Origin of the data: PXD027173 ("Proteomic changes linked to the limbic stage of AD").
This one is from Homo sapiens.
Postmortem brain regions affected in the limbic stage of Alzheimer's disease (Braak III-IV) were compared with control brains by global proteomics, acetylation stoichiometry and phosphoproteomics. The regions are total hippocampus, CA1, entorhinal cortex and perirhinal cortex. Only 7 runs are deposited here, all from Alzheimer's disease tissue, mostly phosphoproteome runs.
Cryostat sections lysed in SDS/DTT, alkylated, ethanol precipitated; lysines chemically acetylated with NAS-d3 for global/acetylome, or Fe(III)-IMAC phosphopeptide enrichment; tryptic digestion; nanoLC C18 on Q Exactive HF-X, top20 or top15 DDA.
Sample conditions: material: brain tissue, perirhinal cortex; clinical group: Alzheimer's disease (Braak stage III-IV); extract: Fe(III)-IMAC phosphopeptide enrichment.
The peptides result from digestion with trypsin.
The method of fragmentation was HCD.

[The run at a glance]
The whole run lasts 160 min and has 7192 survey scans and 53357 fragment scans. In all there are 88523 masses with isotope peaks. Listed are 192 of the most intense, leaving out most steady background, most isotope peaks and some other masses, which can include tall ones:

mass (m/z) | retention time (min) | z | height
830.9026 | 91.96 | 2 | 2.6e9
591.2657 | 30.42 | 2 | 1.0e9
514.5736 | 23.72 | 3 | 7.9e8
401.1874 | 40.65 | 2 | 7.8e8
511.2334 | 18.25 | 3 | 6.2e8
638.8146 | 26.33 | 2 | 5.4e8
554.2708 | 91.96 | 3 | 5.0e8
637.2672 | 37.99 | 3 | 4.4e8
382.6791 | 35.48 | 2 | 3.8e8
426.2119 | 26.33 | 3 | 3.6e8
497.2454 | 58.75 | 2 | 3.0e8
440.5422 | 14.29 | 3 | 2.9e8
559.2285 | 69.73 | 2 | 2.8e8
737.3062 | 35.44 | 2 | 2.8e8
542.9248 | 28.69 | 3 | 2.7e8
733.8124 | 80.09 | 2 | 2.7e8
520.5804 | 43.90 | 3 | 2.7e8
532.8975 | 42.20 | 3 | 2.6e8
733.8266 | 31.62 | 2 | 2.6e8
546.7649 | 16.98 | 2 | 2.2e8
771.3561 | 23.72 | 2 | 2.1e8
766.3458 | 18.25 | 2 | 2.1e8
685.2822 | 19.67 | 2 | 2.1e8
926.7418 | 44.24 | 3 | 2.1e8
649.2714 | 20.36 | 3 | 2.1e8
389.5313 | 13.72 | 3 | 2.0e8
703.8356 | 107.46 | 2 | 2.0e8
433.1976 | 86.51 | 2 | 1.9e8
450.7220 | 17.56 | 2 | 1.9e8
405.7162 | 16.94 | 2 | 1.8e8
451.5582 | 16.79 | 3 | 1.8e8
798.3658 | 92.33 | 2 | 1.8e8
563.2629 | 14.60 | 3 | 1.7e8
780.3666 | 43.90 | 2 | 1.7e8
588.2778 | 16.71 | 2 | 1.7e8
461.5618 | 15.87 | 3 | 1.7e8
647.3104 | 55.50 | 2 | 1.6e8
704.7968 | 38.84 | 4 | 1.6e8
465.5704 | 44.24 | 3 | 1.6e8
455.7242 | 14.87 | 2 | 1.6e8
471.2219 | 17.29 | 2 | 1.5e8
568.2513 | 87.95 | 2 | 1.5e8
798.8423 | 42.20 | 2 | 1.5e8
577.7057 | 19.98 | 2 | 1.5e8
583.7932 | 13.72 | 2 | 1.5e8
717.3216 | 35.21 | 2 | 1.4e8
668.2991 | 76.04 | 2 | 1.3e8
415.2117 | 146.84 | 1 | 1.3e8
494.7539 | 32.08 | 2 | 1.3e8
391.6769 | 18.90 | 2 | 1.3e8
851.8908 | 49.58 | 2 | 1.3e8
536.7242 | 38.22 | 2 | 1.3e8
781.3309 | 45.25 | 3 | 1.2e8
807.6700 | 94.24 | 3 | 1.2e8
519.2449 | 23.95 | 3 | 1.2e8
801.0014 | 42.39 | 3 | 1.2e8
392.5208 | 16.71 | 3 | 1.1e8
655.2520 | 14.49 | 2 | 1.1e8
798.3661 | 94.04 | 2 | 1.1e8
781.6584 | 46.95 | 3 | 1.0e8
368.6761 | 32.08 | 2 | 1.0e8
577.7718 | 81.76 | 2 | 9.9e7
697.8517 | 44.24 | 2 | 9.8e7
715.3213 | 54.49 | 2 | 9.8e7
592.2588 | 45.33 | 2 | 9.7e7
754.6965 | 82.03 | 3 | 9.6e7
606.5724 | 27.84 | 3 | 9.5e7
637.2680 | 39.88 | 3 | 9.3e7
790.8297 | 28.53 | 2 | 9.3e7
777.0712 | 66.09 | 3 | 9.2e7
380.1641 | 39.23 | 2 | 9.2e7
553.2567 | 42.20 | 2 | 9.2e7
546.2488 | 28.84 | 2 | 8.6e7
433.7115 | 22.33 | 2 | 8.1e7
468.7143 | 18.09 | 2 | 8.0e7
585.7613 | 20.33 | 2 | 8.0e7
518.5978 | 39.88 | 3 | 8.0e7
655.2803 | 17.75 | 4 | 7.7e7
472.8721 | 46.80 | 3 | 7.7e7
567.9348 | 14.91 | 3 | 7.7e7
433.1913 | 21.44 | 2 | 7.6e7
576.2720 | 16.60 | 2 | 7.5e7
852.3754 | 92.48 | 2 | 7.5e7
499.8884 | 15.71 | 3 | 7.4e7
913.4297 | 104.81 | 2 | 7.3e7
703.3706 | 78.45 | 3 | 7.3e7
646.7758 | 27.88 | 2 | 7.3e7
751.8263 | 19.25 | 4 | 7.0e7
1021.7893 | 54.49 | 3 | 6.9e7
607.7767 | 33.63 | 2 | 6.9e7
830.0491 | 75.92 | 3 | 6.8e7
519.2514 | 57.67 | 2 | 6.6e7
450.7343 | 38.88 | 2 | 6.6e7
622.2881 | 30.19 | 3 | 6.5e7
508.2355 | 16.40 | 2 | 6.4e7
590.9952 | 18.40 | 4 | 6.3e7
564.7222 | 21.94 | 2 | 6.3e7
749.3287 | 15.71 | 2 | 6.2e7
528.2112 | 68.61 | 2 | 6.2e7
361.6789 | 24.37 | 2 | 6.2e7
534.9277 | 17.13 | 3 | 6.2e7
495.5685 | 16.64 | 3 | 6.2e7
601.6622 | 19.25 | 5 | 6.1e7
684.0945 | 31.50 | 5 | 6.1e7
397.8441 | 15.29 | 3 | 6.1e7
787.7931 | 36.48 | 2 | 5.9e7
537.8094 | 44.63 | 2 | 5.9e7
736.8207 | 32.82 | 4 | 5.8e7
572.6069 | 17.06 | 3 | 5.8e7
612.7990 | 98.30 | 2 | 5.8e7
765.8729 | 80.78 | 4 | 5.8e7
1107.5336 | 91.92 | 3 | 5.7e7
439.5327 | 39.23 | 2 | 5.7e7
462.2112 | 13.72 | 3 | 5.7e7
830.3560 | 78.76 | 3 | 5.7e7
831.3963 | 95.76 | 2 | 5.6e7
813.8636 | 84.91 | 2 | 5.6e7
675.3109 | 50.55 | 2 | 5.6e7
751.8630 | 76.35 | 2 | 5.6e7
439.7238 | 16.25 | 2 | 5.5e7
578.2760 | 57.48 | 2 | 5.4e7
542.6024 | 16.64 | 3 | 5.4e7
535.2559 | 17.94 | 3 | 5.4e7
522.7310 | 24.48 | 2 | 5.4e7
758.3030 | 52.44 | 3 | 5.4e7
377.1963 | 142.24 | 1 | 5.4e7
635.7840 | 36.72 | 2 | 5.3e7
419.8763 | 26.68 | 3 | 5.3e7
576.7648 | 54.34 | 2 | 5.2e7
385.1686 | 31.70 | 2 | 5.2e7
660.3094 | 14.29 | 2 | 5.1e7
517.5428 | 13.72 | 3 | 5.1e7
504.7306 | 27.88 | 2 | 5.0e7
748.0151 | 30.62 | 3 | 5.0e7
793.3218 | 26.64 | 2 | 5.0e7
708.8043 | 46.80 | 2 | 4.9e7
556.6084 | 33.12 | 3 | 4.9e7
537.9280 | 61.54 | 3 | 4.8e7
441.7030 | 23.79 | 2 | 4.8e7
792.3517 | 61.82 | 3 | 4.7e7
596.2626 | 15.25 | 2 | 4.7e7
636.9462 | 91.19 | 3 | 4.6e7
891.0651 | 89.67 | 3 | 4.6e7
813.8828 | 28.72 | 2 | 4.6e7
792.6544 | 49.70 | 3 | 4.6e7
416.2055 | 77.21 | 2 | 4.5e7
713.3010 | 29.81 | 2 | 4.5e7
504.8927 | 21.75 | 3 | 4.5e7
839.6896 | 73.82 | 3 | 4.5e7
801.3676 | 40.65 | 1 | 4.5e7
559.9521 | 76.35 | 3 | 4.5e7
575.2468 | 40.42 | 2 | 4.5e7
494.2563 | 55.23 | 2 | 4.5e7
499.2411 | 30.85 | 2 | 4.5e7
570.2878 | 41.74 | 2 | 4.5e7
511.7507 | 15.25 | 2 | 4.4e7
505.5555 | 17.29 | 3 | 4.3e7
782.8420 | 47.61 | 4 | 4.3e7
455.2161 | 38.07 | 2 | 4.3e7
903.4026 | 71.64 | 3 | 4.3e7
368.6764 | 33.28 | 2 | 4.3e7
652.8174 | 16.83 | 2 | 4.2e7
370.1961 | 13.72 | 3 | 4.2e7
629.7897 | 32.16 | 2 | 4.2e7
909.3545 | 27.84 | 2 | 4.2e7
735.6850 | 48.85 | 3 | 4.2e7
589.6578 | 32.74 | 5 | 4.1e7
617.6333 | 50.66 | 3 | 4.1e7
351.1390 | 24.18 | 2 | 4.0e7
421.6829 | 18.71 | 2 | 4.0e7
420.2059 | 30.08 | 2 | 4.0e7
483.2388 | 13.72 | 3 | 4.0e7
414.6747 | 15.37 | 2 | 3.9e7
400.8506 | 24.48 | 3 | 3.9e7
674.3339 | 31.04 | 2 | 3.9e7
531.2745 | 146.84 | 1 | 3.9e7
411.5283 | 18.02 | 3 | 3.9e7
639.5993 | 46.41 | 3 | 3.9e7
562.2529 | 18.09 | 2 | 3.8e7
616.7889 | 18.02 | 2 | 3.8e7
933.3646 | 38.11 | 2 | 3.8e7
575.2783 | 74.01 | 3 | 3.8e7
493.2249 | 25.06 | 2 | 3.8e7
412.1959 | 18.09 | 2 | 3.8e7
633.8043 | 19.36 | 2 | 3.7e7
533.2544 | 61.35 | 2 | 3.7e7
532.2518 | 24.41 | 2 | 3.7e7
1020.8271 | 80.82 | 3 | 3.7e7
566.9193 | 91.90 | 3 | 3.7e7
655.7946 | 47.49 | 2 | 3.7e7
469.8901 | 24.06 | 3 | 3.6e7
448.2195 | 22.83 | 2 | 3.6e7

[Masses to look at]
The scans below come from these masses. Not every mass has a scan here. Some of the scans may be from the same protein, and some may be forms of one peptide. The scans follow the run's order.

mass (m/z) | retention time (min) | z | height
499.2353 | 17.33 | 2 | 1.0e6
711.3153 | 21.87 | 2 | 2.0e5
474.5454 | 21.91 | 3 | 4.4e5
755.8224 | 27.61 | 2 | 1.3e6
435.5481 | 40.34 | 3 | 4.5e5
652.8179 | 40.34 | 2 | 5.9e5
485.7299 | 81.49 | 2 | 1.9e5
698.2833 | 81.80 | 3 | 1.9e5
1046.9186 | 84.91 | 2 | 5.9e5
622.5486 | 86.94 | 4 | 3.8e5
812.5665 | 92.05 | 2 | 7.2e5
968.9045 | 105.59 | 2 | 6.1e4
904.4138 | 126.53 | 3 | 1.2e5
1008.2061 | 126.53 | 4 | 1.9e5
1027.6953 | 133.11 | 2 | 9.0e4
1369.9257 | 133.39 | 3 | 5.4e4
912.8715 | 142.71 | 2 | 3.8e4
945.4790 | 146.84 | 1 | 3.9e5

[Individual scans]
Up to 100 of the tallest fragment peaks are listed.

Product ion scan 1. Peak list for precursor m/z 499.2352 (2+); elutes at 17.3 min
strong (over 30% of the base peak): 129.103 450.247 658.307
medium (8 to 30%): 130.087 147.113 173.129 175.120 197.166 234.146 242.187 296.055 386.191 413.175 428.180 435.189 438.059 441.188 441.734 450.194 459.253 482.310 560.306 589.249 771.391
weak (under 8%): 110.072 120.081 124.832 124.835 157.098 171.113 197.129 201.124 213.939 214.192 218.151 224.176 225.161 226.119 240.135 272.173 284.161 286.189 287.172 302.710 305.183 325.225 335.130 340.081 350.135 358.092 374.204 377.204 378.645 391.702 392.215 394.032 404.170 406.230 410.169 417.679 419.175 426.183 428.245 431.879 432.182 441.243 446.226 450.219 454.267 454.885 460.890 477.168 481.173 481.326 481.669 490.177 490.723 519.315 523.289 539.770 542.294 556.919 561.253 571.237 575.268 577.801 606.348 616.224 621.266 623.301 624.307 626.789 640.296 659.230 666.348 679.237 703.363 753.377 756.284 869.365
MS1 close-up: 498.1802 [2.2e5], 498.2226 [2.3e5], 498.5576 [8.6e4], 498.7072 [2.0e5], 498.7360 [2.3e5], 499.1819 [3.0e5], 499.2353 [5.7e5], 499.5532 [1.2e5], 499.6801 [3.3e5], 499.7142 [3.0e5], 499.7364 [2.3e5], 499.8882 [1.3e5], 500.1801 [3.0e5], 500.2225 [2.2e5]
Matched peaks:
m/z 147.113: y1
m/z 377.204: y3
m/z 659.230: y5
m/z 756.284: y6
m/z 378.645: y6²⁺
m/z 869.365: y7
m/z 435.189: y7²⁺
m/z 242.187: b2
m/z 621.266: b5
m/z 426.183: b7²⁺
m/z 129.103: y1-H2O
m/z 130.087: y1-NH3
m/z 561.253: y5-H3PO4
m/z 658.307: y6-H3PO4
m/z 771.391: y7-H3PO4
m/z 224.176: b2-H2O
m/z 225.161: b2-NH3
m/z 523.289: b5-H3PO4
m/z 753.377: b7-H3PO4
m/z 214.192: a2
m/z 450.247: prec-H3PO4²⁺
m/z 490.723: prec-NH3²⁺
Sequence: KLPS(ph)DTEK
Assignment confidence: secure, 98%
Source protein: Reticulon-4 (RTN4, Q9NQC3)

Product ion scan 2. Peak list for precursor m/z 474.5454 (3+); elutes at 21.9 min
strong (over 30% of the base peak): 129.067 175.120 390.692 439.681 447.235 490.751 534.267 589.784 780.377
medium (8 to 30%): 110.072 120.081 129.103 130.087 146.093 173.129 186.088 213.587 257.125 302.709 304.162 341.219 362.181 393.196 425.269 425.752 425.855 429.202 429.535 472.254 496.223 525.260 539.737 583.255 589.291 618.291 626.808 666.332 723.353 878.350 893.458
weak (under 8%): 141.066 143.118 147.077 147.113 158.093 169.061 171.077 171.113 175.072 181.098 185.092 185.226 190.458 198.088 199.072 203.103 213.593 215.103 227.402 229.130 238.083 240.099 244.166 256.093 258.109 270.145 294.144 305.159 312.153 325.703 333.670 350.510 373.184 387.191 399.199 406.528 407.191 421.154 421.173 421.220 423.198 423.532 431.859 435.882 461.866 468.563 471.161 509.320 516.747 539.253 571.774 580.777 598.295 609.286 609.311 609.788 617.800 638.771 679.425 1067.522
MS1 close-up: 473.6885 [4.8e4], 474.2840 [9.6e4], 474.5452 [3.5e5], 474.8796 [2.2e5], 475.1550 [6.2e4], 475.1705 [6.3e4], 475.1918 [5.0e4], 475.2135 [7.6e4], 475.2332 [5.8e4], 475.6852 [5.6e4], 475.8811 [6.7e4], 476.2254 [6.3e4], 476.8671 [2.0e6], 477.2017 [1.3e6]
Matched peaks:
m/z 175.120: y1
m/z 304.162: y2
m/z 471.161: y3
m/z 878.350: y8
m/z 439.681: y8²⁺
m/z 496.223: y9²⁺
m/z 539.737: y10²⁺
m/z 583.255: y11²⁺
m/z 431.859: y12³⁺
m/z 129.067: b2
m/z 257.125: b3
m/z 158.093: y1-NH3
m/z 373.184: y3-H3PO4
m/z 472.254: y4-H3PO4
m/z 609.311: y5-H3PO4
m/z 305.159: y5-H3PO4²⁺
m/z 666.332: y6-H3PO4
m/z 333.670: y6-H3PO4²⁺
m/z 723.353: y7-H3PO4
m/z 362.181: y7-H3PO4²⁺
m/z 780.377: y8-H3PO4
m/z 390.692: y8-H3PO4²⁺
m/z 893.458: y9-H3PO4
m/z 447.235: y9-H3PO4²⁺
m/z 490.751: y10-H3PO4²⁺
m/z 1067.522: y11-H3PO4
m/z 534.267: y11-H3PO4²⁺
m/z 598.295: y12-H3PO4²⁺
m/z 638.771: y12-NH3²⁺
m/z 626.808: y13-H3PO4²⁺
m/z 240.099: b3-NH3
m/z 229.130: a3
m/z 143.118: internal LG-CO
m/z 147.077: internal SS-CO
m/z 171.113: internal LG
m/z 175.072: internal SS
m/z 186.088: internal GQ
m/z 110.072: imm H
Sequence: AGQSSLGGGHVS(ph)ER
Assignment confidence: secure, 99%
Source protein: Isoform 6 of PALM2-AKAP2 fusion protein (PALM2AKAP2, Q9Y2D5-8) (or a close relative)

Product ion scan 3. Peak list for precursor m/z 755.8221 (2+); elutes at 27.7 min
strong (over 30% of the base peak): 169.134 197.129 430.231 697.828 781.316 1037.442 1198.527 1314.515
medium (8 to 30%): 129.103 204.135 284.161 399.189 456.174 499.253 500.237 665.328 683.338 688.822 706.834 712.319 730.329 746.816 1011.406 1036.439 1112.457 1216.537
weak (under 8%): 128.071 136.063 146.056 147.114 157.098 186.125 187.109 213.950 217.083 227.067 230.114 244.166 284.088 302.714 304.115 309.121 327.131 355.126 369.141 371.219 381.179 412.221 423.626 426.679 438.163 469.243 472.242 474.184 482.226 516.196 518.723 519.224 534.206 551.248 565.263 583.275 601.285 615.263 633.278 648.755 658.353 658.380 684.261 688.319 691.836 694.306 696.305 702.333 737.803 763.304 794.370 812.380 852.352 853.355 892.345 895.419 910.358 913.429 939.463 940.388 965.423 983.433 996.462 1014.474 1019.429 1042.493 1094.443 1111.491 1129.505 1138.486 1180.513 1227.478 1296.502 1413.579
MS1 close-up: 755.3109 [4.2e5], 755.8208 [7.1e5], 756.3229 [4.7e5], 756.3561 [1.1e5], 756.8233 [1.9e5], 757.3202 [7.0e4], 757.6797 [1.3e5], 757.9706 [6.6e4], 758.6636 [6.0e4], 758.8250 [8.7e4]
Matched peaks:
m/z 147.114: y1
m/z 204.135: y2
m/z 430.231: y4
m/z 684.261: y6
m/z 781.316: y7
m/z 910.358: y8
m/z 1011.406: y9
m/z 1112.457: y10
m/z 1227.478: y11
m/z 1314.515: y12
m/z 1413.579: y13
m/z 197.129: b2
m/z 284.161: b3
m/z 399.189: b4
m/z 500.237: b5
m/z 601.285: b6
m/z 730.329: b7
m/z 129.103: y1-H2O
m/z 186.125: y2-H2O
m/z 187.109: y2-NH3
m/z 412.221: y4-H2O
m/z 499.253: y5-H3PO4
m/z 683.338: y7-H3PO4
m/z 763.304: y7-H2O
m/z 812.380: y8-H3PO4
m/z 892.345: y8-H2O
m/z 913.429: y9-H3PO4
m/z 1014.474: y10-H3PO4
m/z 1094.443: y10-H2O
m/z 1129.505: y11-H3PO4
m/z 1216.537: y12-H3PO4
m/z 1296.502: y12-H2O
m/z 648.755: y12-H2O²⁺
m/z 381.179: b4-H2O
m/z 482.226: b5-H2O
m/z 583.275: b6-H2O
m/z 712.319: b7-H2O
m/z 983.433: b10-H3PO4
m/z 169.134: a2
m/z 472.242: a5
m/z 702.333: a7
m/z 706.834: prec-H3PO4²⁺
m/z 746.816: prec-H2O²⁺
m/z 217.083: internal DT
m/z 304.115: internal SDT
Sequence: PVSDTTEPSS(ph)PEGK
Assignment confidence: probable, 95%
Source protein: Isoform 6 of PALM2-AKAP2 fusion protein (PALM2AKAP2, Q9Y2D5-8) (or a close relative)

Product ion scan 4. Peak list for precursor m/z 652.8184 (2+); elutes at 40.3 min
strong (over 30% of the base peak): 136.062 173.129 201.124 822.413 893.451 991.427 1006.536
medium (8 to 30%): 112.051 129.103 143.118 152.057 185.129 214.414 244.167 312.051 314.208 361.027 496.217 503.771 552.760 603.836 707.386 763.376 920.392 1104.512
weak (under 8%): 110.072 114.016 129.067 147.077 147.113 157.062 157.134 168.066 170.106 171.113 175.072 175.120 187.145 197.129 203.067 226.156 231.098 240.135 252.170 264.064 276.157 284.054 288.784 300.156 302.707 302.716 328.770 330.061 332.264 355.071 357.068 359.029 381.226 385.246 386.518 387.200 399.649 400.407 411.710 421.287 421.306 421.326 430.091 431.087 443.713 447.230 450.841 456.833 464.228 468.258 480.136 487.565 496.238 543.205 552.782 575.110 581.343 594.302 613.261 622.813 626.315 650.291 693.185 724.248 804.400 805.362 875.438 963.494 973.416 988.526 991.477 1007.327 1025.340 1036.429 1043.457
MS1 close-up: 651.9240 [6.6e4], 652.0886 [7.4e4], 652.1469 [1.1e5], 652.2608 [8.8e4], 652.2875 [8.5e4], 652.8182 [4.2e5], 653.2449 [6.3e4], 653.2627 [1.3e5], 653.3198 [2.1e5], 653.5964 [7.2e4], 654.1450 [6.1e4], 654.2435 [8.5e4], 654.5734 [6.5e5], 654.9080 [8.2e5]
Matched peaks:
m/z 147.113: y1
m/z 244.167: y2
m/z 381.226: y3
m/z 468.258: y4
m/z 581.343: y5
m/z 805.362: y7
m/z 920.392: y8
m/z 991.427: y9
m/z 496.217: y9²⁺
m/z 1104.512: y10
m/z 552.760: y10²⁺
m/z 201.124: b2
m/z 314.208: b3
m/z 385.246: b4
m/z 129.103: y1-H2O
m/z 226.156: y2-H2O
m/z 707.386: y7-H3PO4
m/z 822.413: y8-H3PO4
m/z 411.710: y8-H3PO4²⁺
m/z 893.451: y9-H3PO4
m/z 973.416: y9-H2O
m/z 447.230: y9-H3PO4²⁺
m/z 1006.536: y10-H3PO4
m/z 503.771: y10-H3PO4²⁺
m/z 626.315: b7-H3PO4
m/z 963.494: b10-H3PO4
m/z 1043.457: b10-H2O
m/z 173.129: a2
m/z 157.134: internal IA-CO
m/z 185.129: internal IA
m/z 300.156: internal IAD
m/z 110.072: imm H
Sequence: TVIADGS(ph)LSHPK
Assignment confidence: secure, 99%
Source protein: Isoform 6 of PALM2-AKAP2 fusion protein (PALM2AKAP2, Q9Y2D5-8) (or a close relative)

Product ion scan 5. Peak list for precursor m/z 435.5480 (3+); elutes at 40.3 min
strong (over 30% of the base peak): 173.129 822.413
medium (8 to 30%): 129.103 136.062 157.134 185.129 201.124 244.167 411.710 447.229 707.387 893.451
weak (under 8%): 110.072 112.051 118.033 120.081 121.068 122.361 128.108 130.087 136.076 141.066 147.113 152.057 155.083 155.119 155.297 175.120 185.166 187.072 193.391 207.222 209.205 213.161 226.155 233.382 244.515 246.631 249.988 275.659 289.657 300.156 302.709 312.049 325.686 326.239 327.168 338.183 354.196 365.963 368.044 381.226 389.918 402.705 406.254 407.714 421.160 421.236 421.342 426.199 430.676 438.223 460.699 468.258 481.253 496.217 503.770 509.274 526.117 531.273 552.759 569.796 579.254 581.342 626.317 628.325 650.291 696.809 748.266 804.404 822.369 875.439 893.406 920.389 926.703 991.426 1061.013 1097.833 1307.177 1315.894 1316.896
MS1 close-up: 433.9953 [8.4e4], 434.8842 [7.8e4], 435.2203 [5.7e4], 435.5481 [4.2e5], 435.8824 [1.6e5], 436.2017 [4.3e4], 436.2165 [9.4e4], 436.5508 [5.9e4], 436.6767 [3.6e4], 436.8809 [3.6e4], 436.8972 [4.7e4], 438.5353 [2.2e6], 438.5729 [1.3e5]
The same neutral mass as scan 4, in a different charge state and at about the same time. Shared peaks include scan 4's y2, y3, y4, y5, y8, y9, y9²⁺ and y10²⁺.
Matched peaks:
m/z 147.113: y1
m/z 244.167: y2
m/z 381.226: y3
m/z 468.258: y4
m/z 581.342: y5
m/z 920.389: y8
m/z 460.699: y8²⁺
m/z 991.426: y9
m/z 496.217: y9²⁺
m/z 552.759: y10²⁺
m/z 201.124: b2
m/z 129.103: y1-H2O
m/z 130.087: y1-NH3
m/z 226.155: y2-H2O
m/z 325.686: y6-H3PO4²⁺
m/z 707.387: y7-H3PO4
m/z 354.196: y7-H3PO4²⁺
m/z 822.413: y8-H3PO4
m/z 411.710: y8-H3PO4²⁺
m/z 893.451: y9-H3PO4
m/z 447.229: y9-H3PO4²⁺
m/z 503.770: y10-H3PO4²⁺
m/z 626.317: b7-H3PO4
m/z 173.129: a2
m/z 157.134: internal IA-CO
m/z 185.129: internal IA
m/z 185.166: internal VI-CO
m/z 187.072: internal AD
m/z 213.161: internal VI
m/z 300.156: internal IAD
m/z 338.183: internal LSH
m/z 110.072: imm H
Sequence: TVIADGS(ph)LSHPK
Assignment confidence: secure, 99%
Source protein: Isoform 6 of PALM2-AKAP2 fusion protein (PALM2AKAP2, Q9Y2D5-8) (or a close relative)

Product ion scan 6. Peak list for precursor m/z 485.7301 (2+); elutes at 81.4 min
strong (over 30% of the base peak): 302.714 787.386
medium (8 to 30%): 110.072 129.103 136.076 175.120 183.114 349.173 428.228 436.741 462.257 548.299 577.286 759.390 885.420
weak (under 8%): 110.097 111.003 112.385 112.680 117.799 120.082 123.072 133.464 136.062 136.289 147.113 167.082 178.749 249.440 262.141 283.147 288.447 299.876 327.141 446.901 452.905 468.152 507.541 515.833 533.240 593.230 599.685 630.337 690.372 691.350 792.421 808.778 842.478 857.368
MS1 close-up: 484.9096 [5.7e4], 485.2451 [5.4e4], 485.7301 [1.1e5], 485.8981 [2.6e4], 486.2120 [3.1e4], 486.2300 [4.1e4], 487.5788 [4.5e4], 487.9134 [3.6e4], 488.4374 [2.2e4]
Matched peaks:
m/z 147.113: y1
m/z 262.141: y2
m/z 349.173: y3
m/z 462.257: y4
m/z 577.286: y5
m/z 690.372: y6
m/z 857.368: y7
m/z 129.103: y1-H2O
m/z 759.390: y7-H3PO4
m/z 183.114: b2-H3PO4
m/z 436.741: prec-H3PO4²⁺
Sequence: LS(ph)IDLSDK
Assignment confidence: secure, 99%
Source protein: Protein unc-13 homolog C (UNC13C, Q8NB66)

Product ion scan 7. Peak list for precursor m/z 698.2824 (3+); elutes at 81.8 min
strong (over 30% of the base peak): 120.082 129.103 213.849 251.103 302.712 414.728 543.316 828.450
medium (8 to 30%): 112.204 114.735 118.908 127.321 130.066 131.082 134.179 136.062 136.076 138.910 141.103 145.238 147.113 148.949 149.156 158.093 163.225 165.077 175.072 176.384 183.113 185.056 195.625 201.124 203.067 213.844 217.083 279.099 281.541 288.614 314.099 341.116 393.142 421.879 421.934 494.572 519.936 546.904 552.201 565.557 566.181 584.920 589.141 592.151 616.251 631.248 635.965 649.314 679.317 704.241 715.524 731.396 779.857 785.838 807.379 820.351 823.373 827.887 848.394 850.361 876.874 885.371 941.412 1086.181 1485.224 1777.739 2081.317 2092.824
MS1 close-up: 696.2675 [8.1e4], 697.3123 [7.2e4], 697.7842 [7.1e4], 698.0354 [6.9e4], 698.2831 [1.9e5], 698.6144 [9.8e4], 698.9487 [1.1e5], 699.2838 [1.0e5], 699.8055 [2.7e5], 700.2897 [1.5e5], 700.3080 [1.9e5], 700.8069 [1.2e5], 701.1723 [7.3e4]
Matched peaks:
m/z 147.113: y1
m/z 543.316: y5
m/z 731.396: y7
m/z 828.450: y8
m/z 414.728: y8²⁺
m/z 203.067: b2
m/z 129.103: y1-H2O
m/z 185.056: b2-H2O
m/z 314.099: b3-H2O
m/z 175.072: a2
m/z 2092.824: prec
m/z 120.082: imm F
Sequence: DSESSNDDTS(ph)FPSTPEGIK
Assignment confidence: outside chance, 25%
Other contenders: DSESSNDDT(ph)SFPSTPEGIK [outside chance, 20%]; DSESS(ph)NDDTSFPSTPEGIK [outside chance, 20%]; DSES(ph)SNDDTSFPSTPEGIK [outside chance, 15%]; none of these [outside chance, 20%]
The doubt is over which residue is modified.
Source protein: Reticulon-4 (RTN4, Q9NQC3)

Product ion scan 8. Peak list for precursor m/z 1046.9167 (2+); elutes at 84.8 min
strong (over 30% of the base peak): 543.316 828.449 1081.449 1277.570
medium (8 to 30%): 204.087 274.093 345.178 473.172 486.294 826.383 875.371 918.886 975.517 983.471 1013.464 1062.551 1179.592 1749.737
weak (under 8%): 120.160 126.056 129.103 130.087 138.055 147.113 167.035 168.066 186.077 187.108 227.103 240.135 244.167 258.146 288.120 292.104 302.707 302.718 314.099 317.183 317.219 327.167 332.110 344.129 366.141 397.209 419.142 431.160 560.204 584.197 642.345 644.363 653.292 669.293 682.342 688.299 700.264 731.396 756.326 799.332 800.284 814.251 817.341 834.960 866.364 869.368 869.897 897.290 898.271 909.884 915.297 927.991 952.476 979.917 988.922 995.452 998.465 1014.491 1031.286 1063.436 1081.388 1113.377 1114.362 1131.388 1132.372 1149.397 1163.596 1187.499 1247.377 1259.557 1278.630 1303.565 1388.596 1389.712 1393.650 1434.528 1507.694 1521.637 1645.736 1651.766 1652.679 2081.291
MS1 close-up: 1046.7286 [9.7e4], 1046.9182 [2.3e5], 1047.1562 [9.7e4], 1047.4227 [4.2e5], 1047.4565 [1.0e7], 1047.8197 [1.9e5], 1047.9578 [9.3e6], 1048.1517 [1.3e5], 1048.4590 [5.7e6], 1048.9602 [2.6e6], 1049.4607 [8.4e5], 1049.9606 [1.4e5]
Matched peaks:
m/z 147.113: y1
m/z 317.219: y3
m/z 543.316: y5
m/z 644.363: y6
m/z 731.396: y7
m/z 828.449: y8
m/z 975.517: y9
m/z 1062.551: y10
m/z 1163.596: y11
m/z 1278.630: y12
m/z 1393.650: y13
m/z 1507.694: y14
m/z 332.110: b3
m/z 419.142: b4
m/z 1031.286: b9
m/z 129.103: y1-H2O
m/z 130.087: y1-NH3
m/z 314.099: b3-H2O
m/z 1247.377: b11-H2O
m/z 397.209: internal PEGI
Sequence: DSESS(ph)NDDTSFPSTPEGIK
Assignment confidence: probable, 90%
Other contenders: DSES(ph)SNDDTSFPSTPEGIK [outside chance, 5%]
The doubt is over which residue is modified.
Source protein: Reticulon-4 (RTN4, Q9NQC3)

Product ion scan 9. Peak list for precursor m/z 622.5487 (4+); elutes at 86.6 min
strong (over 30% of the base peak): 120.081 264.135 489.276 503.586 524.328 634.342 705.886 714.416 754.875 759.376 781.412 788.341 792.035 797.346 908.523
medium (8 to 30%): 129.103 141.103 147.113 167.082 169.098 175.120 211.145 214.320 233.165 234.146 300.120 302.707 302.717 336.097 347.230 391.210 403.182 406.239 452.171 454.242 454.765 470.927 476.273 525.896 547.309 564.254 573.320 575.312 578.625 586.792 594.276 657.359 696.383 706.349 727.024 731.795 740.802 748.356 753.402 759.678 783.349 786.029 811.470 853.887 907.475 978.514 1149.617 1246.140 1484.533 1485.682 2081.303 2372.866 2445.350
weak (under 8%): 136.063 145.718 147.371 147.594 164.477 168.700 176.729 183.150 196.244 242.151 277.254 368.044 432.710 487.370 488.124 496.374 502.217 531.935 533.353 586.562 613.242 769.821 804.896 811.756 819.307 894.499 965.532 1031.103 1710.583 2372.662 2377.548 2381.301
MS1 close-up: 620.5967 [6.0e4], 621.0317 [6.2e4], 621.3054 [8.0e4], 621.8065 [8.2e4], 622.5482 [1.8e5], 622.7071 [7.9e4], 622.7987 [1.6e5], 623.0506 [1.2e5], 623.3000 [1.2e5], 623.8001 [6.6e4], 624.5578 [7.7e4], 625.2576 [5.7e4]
Matched peaks:
m/z 147.113: y1
m/z 234.146: y2
m/z 347.230: y3
m/z 476.273: y4
m/z 547.309: y5
m/z 634.342: y6
m/z 781.412: y7
m/z 391.210: y7²⁺
m/z 894.499: y8
m/z 965.532: y9
m/z 1149.617: y11
m/z 575.312: y11²⁺
m/z 759.678: y20³⁺
m/z 792.035: y21³⁺
m/z 594.276: y21⁴⁺
m/z 211.145: b2
m/z 797.346: b14²⁺
m/z 853.887: b15²⁺
m/z 129.103: y1-H2O
m/z 748.356: b14-H3PO4²⁺
m/z 788.341: b14-H2O²⁺
m/z 804.896: b15-H3PO4²⁺
m/z 183.150: a2
m/z 300.120: internal PSD
m/z 502.217: internal EKED
m/z 120.081: imm F
Sequence: LPSDTEKEDRS(ph)PSAIFSAELSK
Assignment confidence: uncertain, 55%
Other contenders: LPS(ph)DTEKEDRSPSAIFSAELSK [outside chance, 30%]; LPSDT(ph)EKEDRSPSAIFSAELSK [outside chance, 15%]
The doubt is over which residue is modified.
Source protein: Reticulon-4 (RTN4, Q9NQC3)

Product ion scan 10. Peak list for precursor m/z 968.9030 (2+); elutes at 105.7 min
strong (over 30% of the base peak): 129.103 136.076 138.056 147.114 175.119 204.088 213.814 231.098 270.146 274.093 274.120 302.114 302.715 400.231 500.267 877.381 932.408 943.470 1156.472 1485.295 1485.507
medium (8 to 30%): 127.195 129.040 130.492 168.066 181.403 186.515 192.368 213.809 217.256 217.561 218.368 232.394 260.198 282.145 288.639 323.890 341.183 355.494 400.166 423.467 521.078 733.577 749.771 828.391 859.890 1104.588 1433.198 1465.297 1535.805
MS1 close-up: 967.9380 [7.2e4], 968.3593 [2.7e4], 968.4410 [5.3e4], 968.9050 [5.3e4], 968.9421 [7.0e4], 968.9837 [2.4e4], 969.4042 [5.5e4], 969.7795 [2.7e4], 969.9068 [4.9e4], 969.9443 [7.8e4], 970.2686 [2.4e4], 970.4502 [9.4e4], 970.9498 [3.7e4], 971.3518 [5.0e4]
Matched peaks: none
Sequence: unassigned

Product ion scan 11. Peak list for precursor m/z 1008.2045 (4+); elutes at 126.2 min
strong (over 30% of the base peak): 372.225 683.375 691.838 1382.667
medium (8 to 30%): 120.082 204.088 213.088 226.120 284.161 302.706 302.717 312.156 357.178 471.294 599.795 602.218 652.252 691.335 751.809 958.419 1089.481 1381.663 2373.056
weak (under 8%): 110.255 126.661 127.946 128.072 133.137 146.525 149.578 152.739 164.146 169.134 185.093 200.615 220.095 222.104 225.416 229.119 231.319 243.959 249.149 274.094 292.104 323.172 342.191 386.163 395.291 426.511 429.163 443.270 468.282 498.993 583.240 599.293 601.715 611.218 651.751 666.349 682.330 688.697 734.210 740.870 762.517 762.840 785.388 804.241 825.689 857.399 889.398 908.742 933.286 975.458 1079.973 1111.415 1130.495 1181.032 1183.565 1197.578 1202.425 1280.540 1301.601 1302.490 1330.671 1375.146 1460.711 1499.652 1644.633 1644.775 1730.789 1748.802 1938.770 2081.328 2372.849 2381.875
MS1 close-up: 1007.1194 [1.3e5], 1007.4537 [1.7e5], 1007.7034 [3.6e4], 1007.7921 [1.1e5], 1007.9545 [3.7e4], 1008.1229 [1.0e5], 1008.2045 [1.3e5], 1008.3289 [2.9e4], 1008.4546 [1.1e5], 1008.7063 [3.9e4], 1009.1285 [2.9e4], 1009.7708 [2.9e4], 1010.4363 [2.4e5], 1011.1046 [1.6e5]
Matched peaks:
m/z 372.225: y3
m/z 471.294: y4
m/z 683.375: y6
m/z 342.191: y6²⁺
m/z 1280.540: y11
m/z 229.119: b2
m/z 357.178: b3
m/z 1330.671: b12
m/z 1748.802: b16
m/z 666.349: y6-NH3
m/z 1730.789: b16-H2O
m/z 1079.973: b20-H2O²⁺
m/z 312.156: internal VPD
m/z 429.163: internal PDSE
m/z 120.082: imm F
Sequence: VEQPVPDHSELVEDSSPDSEPVDLFSDDS(ph)IPDVPQK picked at isotope +2
Assignment confidence: uncertain, 40%
Other contenders: VEQPVPDHSELVEDSSPDSEPVDLFS(ph)DDSIPDVPQK picked at isotope +2 [outside chance, 35%]; VEQPVPDHSELVEDSSPDS(ph)EPVDLFSDDSIPDVPQK picked at isotope +2 [outside chance, 10%]; VEQPVPDHSELVEDSS(ph)PDSEPVDLFSDDSIPDVPQK picked at isotope +2 [outside chance, 5%]; none of these [outside chance, 10%]
The doubt is over which residue is modified.
Source protein: Reticulon-4 (RTN4, Q9NQC3)

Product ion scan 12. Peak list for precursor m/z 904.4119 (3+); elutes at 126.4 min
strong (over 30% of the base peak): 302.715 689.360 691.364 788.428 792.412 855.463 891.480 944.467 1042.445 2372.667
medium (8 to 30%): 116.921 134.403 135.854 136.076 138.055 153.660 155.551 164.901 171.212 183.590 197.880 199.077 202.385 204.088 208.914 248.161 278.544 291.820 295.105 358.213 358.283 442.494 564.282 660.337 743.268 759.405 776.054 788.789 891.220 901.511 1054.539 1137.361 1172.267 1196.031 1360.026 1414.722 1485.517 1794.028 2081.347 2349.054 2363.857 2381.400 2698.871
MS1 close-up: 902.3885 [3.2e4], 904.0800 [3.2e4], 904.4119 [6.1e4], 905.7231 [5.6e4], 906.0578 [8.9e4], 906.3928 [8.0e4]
Matched peaks:
m/z 248.161: y2
m/z 691.364: y6
m/z 792.412: y7
m/z 891.480: y8
m/z 1054.539: y9
m/z 660.337: b6
m/z 759.405: b7
m/z 1196.031: y21-NH3²⁺
m/z 358.213: internal PFL
m/z 136.076: imm Y
Sequence: TSNPFLVAAQDS(ph)ETDYVTTDNLTK picked at isotope +1
Assignment confidence: uncertain, 50%
Other contenders: TSNPFLVAAQDSET(ph)DYVTTDNLTK picked at isotope +1 [uncertain, 40%]
The doubt is over which residue is modified.
Source protein: Reticulon-4 (RTN4, Q9NQC3)

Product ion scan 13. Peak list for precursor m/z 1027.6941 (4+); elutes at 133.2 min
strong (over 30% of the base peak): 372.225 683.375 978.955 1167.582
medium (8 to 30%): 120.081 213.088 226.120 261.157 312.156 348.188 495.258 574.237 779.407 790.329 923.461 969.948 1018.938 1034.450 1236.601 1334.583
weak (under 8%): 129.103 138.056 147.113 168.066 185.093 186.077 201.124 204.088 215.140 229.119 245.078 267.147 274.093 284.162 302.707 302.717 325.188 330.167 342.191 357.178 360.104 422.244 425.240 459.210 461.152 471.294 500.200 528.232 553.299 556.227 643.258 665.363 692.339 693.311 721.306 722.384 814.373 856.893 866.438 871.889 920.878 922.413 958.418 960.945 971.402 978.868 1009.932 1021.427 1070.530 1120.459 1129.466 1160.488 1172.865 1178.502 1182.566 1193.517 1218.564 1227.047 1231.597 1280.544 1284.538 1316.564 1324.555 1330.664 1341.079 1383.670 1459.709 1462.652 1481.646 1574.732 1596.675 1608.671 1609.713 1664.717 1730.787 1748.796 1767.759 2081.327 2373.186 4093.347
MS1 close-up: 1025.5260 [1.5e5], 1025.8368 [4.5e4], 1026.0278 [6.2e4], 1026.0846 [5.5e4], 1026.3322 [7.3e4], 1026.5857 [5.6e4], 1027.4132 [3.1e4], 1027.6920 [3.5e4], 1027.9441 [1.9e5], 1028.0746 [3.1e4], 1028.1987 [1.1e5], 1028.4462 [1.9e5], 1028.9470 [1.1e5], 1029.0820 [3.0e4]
Matched peaks:
m/z 147.113: y1
m/z 372.225: y3
m/z 471.294: y4
m/z 683.375: y6
m/z 342.191: y6²⁺
m/z 1193.517: y10
m/z 1280.544: y11
m/z 229.119: b2
m/z 357.178: b3
m/z 553.299: b5
m/z 1231.597: b11
m/z 1330.664: b12
m/z 1459.709: b13
m/z 1574.732: b14
m/z 1748.796: b16
m/z 1284.538: b23²⁺
m/z 1341.079: b24²⁺
m/z 129.103: y1-H2O
m/z 665.363: y6-H2O
m/z 1182.566: y11-H3PO4
m/z 1730.787: b16-H2O
m/z 1120.459: b20-NH3²⁺
m/z 201.124: a2
m/z 312.156: internal VPD
m/z 325.188: internal QPV
m/z 330.167: internal SEL
m/z 422.244: internal QPVP
m/z 425.240: internal PVDL
m/z 120.081: imm F
Sequence: VEQPVPDHSELVEDSSPDS(ph)EPVDLFSDDS(ph)IPDVPQK
Assignment confidence: uncertain, 45%
Other contenders: VEQPVPDHSELVEDSS(ph)PDSEPVDLFSDDS(ph)IPDVPQK [outside chance, 30%]; VEQPVPDHSELVEDS(ph)SPDSEPVDLFSDDS(ph)IPDVPQK [outside chance, 10%]; none of these [outside chance, 15%]
The doubt is over which residue is modified.
Source protein: Reticulon-4 (RTN4, Q9NQC3)

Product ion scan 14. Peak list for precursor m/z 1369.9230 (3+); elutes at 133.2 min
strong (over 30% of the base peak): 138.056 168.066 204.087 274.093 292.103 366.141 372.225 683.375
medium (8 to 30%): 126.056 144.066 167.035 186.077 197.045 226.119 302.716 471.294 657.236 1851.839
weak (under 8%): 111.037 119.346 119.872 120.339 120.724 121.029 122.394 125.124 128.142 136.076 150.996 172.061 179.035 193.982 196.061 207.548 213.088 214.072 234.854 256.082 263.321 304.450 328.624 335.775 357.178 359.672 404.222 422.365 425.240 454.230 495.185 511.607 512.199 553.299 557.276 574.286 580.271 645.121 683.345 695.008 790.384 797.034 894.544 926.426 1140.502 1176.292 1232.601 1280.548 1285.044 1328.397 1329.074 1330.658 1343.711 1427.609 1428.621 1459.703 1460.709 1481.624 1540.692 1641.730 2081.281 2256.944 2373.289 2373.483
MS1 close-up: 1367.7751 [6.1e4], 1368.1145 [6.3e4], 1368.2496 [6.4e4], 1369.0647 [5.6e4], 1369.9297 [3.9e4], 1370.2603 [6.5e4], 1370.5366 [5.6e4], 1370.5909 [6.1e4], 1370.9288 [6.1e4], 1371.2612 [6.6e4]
Matched peaks:
m/z 372.225: y3
m/z 471.294: y4
m/z 683.375: y6
m/z 1280.548: y11
m/z 1427.609: y12
m/z 1540.692: y13
m/z 1851.839: y16
m/z 926.426: y16²⁺
m/z 1140.502: y20²⁺
m/z 357.178: b3
m/z 454.230: b4
m/z 553.299: b5
m/z 1330.658: b12
m/z 1459.703: b13
m/z 2256.944: b20
m/z 425.240: internal PVDL
m/z 1428.621: y12 iso1
m/z 1460.709: b13 iso1
Sequence: VEQPVPDHSELVEDSS(ph)PDSEPVDLFSDDS(ph)IPDVPQK
Assignment confidence: uncertain, 45%
Other contenders: VEQPVPDHSELVEDSS(ph)PDSEPVDLFS(ph)DDSIPDVPQK [outside chance, 25%]; VEQPVPDHSELVEDS(ph)SPDSEPVDLFSDDS(ph)IPDVPQK [outside chance, 10%]; VEQPVPDHSELVEDS(ph)SPDSEPVDLFS(ph)DDSIPDVPQK [outside chance, 5%]; none of these [outside chance, 15%]
The doubt is over which residue is modified.
Source protein: Reticulon-4 (RTN4, Q9NQC3)

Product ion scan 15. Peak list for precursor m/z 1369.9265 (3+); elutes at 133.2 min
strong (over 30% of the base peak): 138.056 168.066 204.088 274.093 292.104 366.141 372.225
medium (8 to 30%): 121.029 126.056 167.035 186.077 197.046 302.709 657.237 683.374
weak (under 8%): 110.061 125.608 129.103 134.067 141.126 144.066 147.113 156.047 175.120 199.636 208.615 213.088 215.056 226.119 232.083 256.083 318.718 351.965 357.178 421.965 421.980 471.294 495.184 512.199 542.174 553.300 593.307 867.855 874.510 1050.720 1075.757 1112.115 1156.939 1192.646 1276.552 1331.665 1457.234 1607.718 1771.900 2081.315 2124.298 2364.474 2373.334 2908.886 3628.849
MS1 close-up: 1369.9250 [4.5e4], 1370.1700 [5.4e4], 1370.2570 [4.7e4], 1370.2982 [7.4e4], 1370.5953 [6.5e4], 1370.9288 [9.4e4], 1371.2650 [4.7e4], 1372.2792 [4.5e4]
Matched peaks:
m/z 147.113: y1
m/z 372.225: y3
m/z 471.294: y4
m/z 683.374: y6
m/z 357.178: b3
m/z 553.300: b5
m/z 129.103: y1-H2O
Sequence: VEQPVPDHSELVEDSS(ph)PDSEPVDLFSDDS(ph)IPDVPQK
Assignment confidence: outside chance, 15%
Other contenders: VEQPVPDHS(ph)ELVEDSSPDSEPVDLFSDDS(ph)IPDVPQK [outside chance, 10%]; VEQPVPDHSELVEDSS(ph)PDSEPVDLFS(ph)DDSIPDVPQK [outside chance, 5%]; none of these [favoured, 70%]
The doubt is over which residue is modified.
Source protein: Reticulon-4 (RTN4, Q9NQC3), if the peptide is right

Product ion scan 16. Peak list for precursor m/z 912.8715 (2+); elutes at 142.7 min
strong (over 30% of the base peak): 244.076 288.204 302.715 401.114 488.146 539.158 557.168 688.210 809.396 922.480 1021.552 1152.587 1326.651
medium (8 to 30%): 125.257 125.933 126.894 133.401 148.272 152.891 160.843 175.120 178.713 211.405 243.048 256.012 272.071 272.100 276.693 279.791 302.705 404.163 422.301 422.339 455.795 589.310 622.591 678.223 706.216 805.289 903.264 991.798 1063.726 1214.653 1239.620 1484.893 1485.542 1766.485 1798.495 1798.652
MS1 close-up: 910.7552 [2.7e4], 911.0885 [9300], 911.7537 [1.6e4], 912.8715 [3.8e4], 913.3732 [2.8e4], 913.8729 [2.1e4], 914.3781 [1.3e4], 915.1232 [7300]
Matched peaks:
m/z 175.120: y1
m/z 288.204: y2
m/z 589.310: y4
m/z 809.396: y6
m/z 922.480: y7
m/z 1021.552: y8
m/z 1152.587: y9
m/z 1239.620: y10
m/z 1326.651: y11
m/z 903.264: b7
m/z 272.071: b2-H3PO4
m/z 401.114: b3-H3PO4
m/z 488.146: b4-H3PO4
m/z 706.216: b6-H3PO4
m/z 805.289: b7-H3PO4
Sequence: (ac)-S(ph)C(cam)ESSMVLGYWDIR
Assignment confidence: secure, 99%
Source protein: Glutathione S-transferase Mu 3 (GSTM3, P21266)

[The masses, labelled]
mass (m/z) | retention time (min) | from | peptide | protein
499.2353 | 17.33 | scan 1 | KLPS(ph)DTEK | RTN4
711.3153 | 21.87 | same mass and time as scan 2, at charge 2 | AGQSSLGGGHVS(ph)ER | PALM2AKAP2 (or a close relative)
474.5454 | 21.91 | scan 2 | AGQSSLGGGHVS(ph)ER | PALM2AKAP2 (or a close relative)
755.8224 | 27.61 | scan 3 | PVSDTTEPSS(ph)PEGK | PALM2AKAP2 (or a close relative)
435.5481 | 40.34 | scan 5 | TVIADGS(ph)LSHPK | PALM2AKAP2 (or a close relative)
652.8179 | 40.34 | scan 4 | TVIADGS(ph)LSHPK | PALM2AKAP2 (or a close relative)
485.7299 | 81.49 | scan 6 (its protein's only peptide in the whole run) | LS(ph)IDLSDK | UNC13C (rests on one peptide)
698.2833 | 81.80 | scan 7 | DSESSNDDTS(ph)FPSTPEGIK (site uncertain) | RTN4
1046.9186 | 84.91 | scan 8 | DSESS(ph)NDDTSFPSTPEGIK (site uncertain) | RTN4
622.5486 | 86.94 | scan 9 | LPSDTEKEDRS(ph)PSAIFSAELSK (site uncertain) | RTN4
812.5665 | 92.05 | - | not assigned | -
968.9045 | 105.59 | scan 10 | not assigned | -
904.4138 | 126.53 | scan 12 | TSNPFLVAAQDS(ph)ETDYVTTDNLTK picked at isotope +1 (site uncertain) | RTN4
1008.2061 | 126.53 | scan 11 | VEQPVPDHSELVEDSSPDSEPVDLFSDDS(ph)IPDVPQK picked at isotope +2 (site uncertain) | RTN4
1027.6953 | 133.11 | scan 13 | VEQPVPDHSELVEDSSPDS(ph)EPVDLFSDDS(ph)IPDVPQK (site uncertain) | RTN4
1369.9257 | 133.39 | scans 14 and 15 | VEQPVPDHSELVEDSS(ph)PDSEPVDLFSDDS(ph)IPDVPQK (site uncertain) | RTN4
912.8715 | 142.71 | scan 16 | (ac)-S(ph)C(cam)ESSMVLGYWDIR | GSTM3
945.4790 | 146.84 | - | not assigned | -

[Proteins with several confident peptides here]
- Scans 1, 7, 8, 9, 11, 12, 13 and 14: 5 peptides of Reticulon-4 (RTN4, Q9NQC3). These scans cover residues 437-455, 514-537, 724-759 and 980-1002 of its 1192 residues. Scan 15 may belong here too.
- Scans 2, 3, 4 and 5: 3 peptides of Isoform 6 of PALM2-AKAP2 fusion protein (PALM2AKAP2, Q9Y2D5-8). These scans cover residues 240-265 and 374-387 of its 411 residues. Each could also come from a close relative.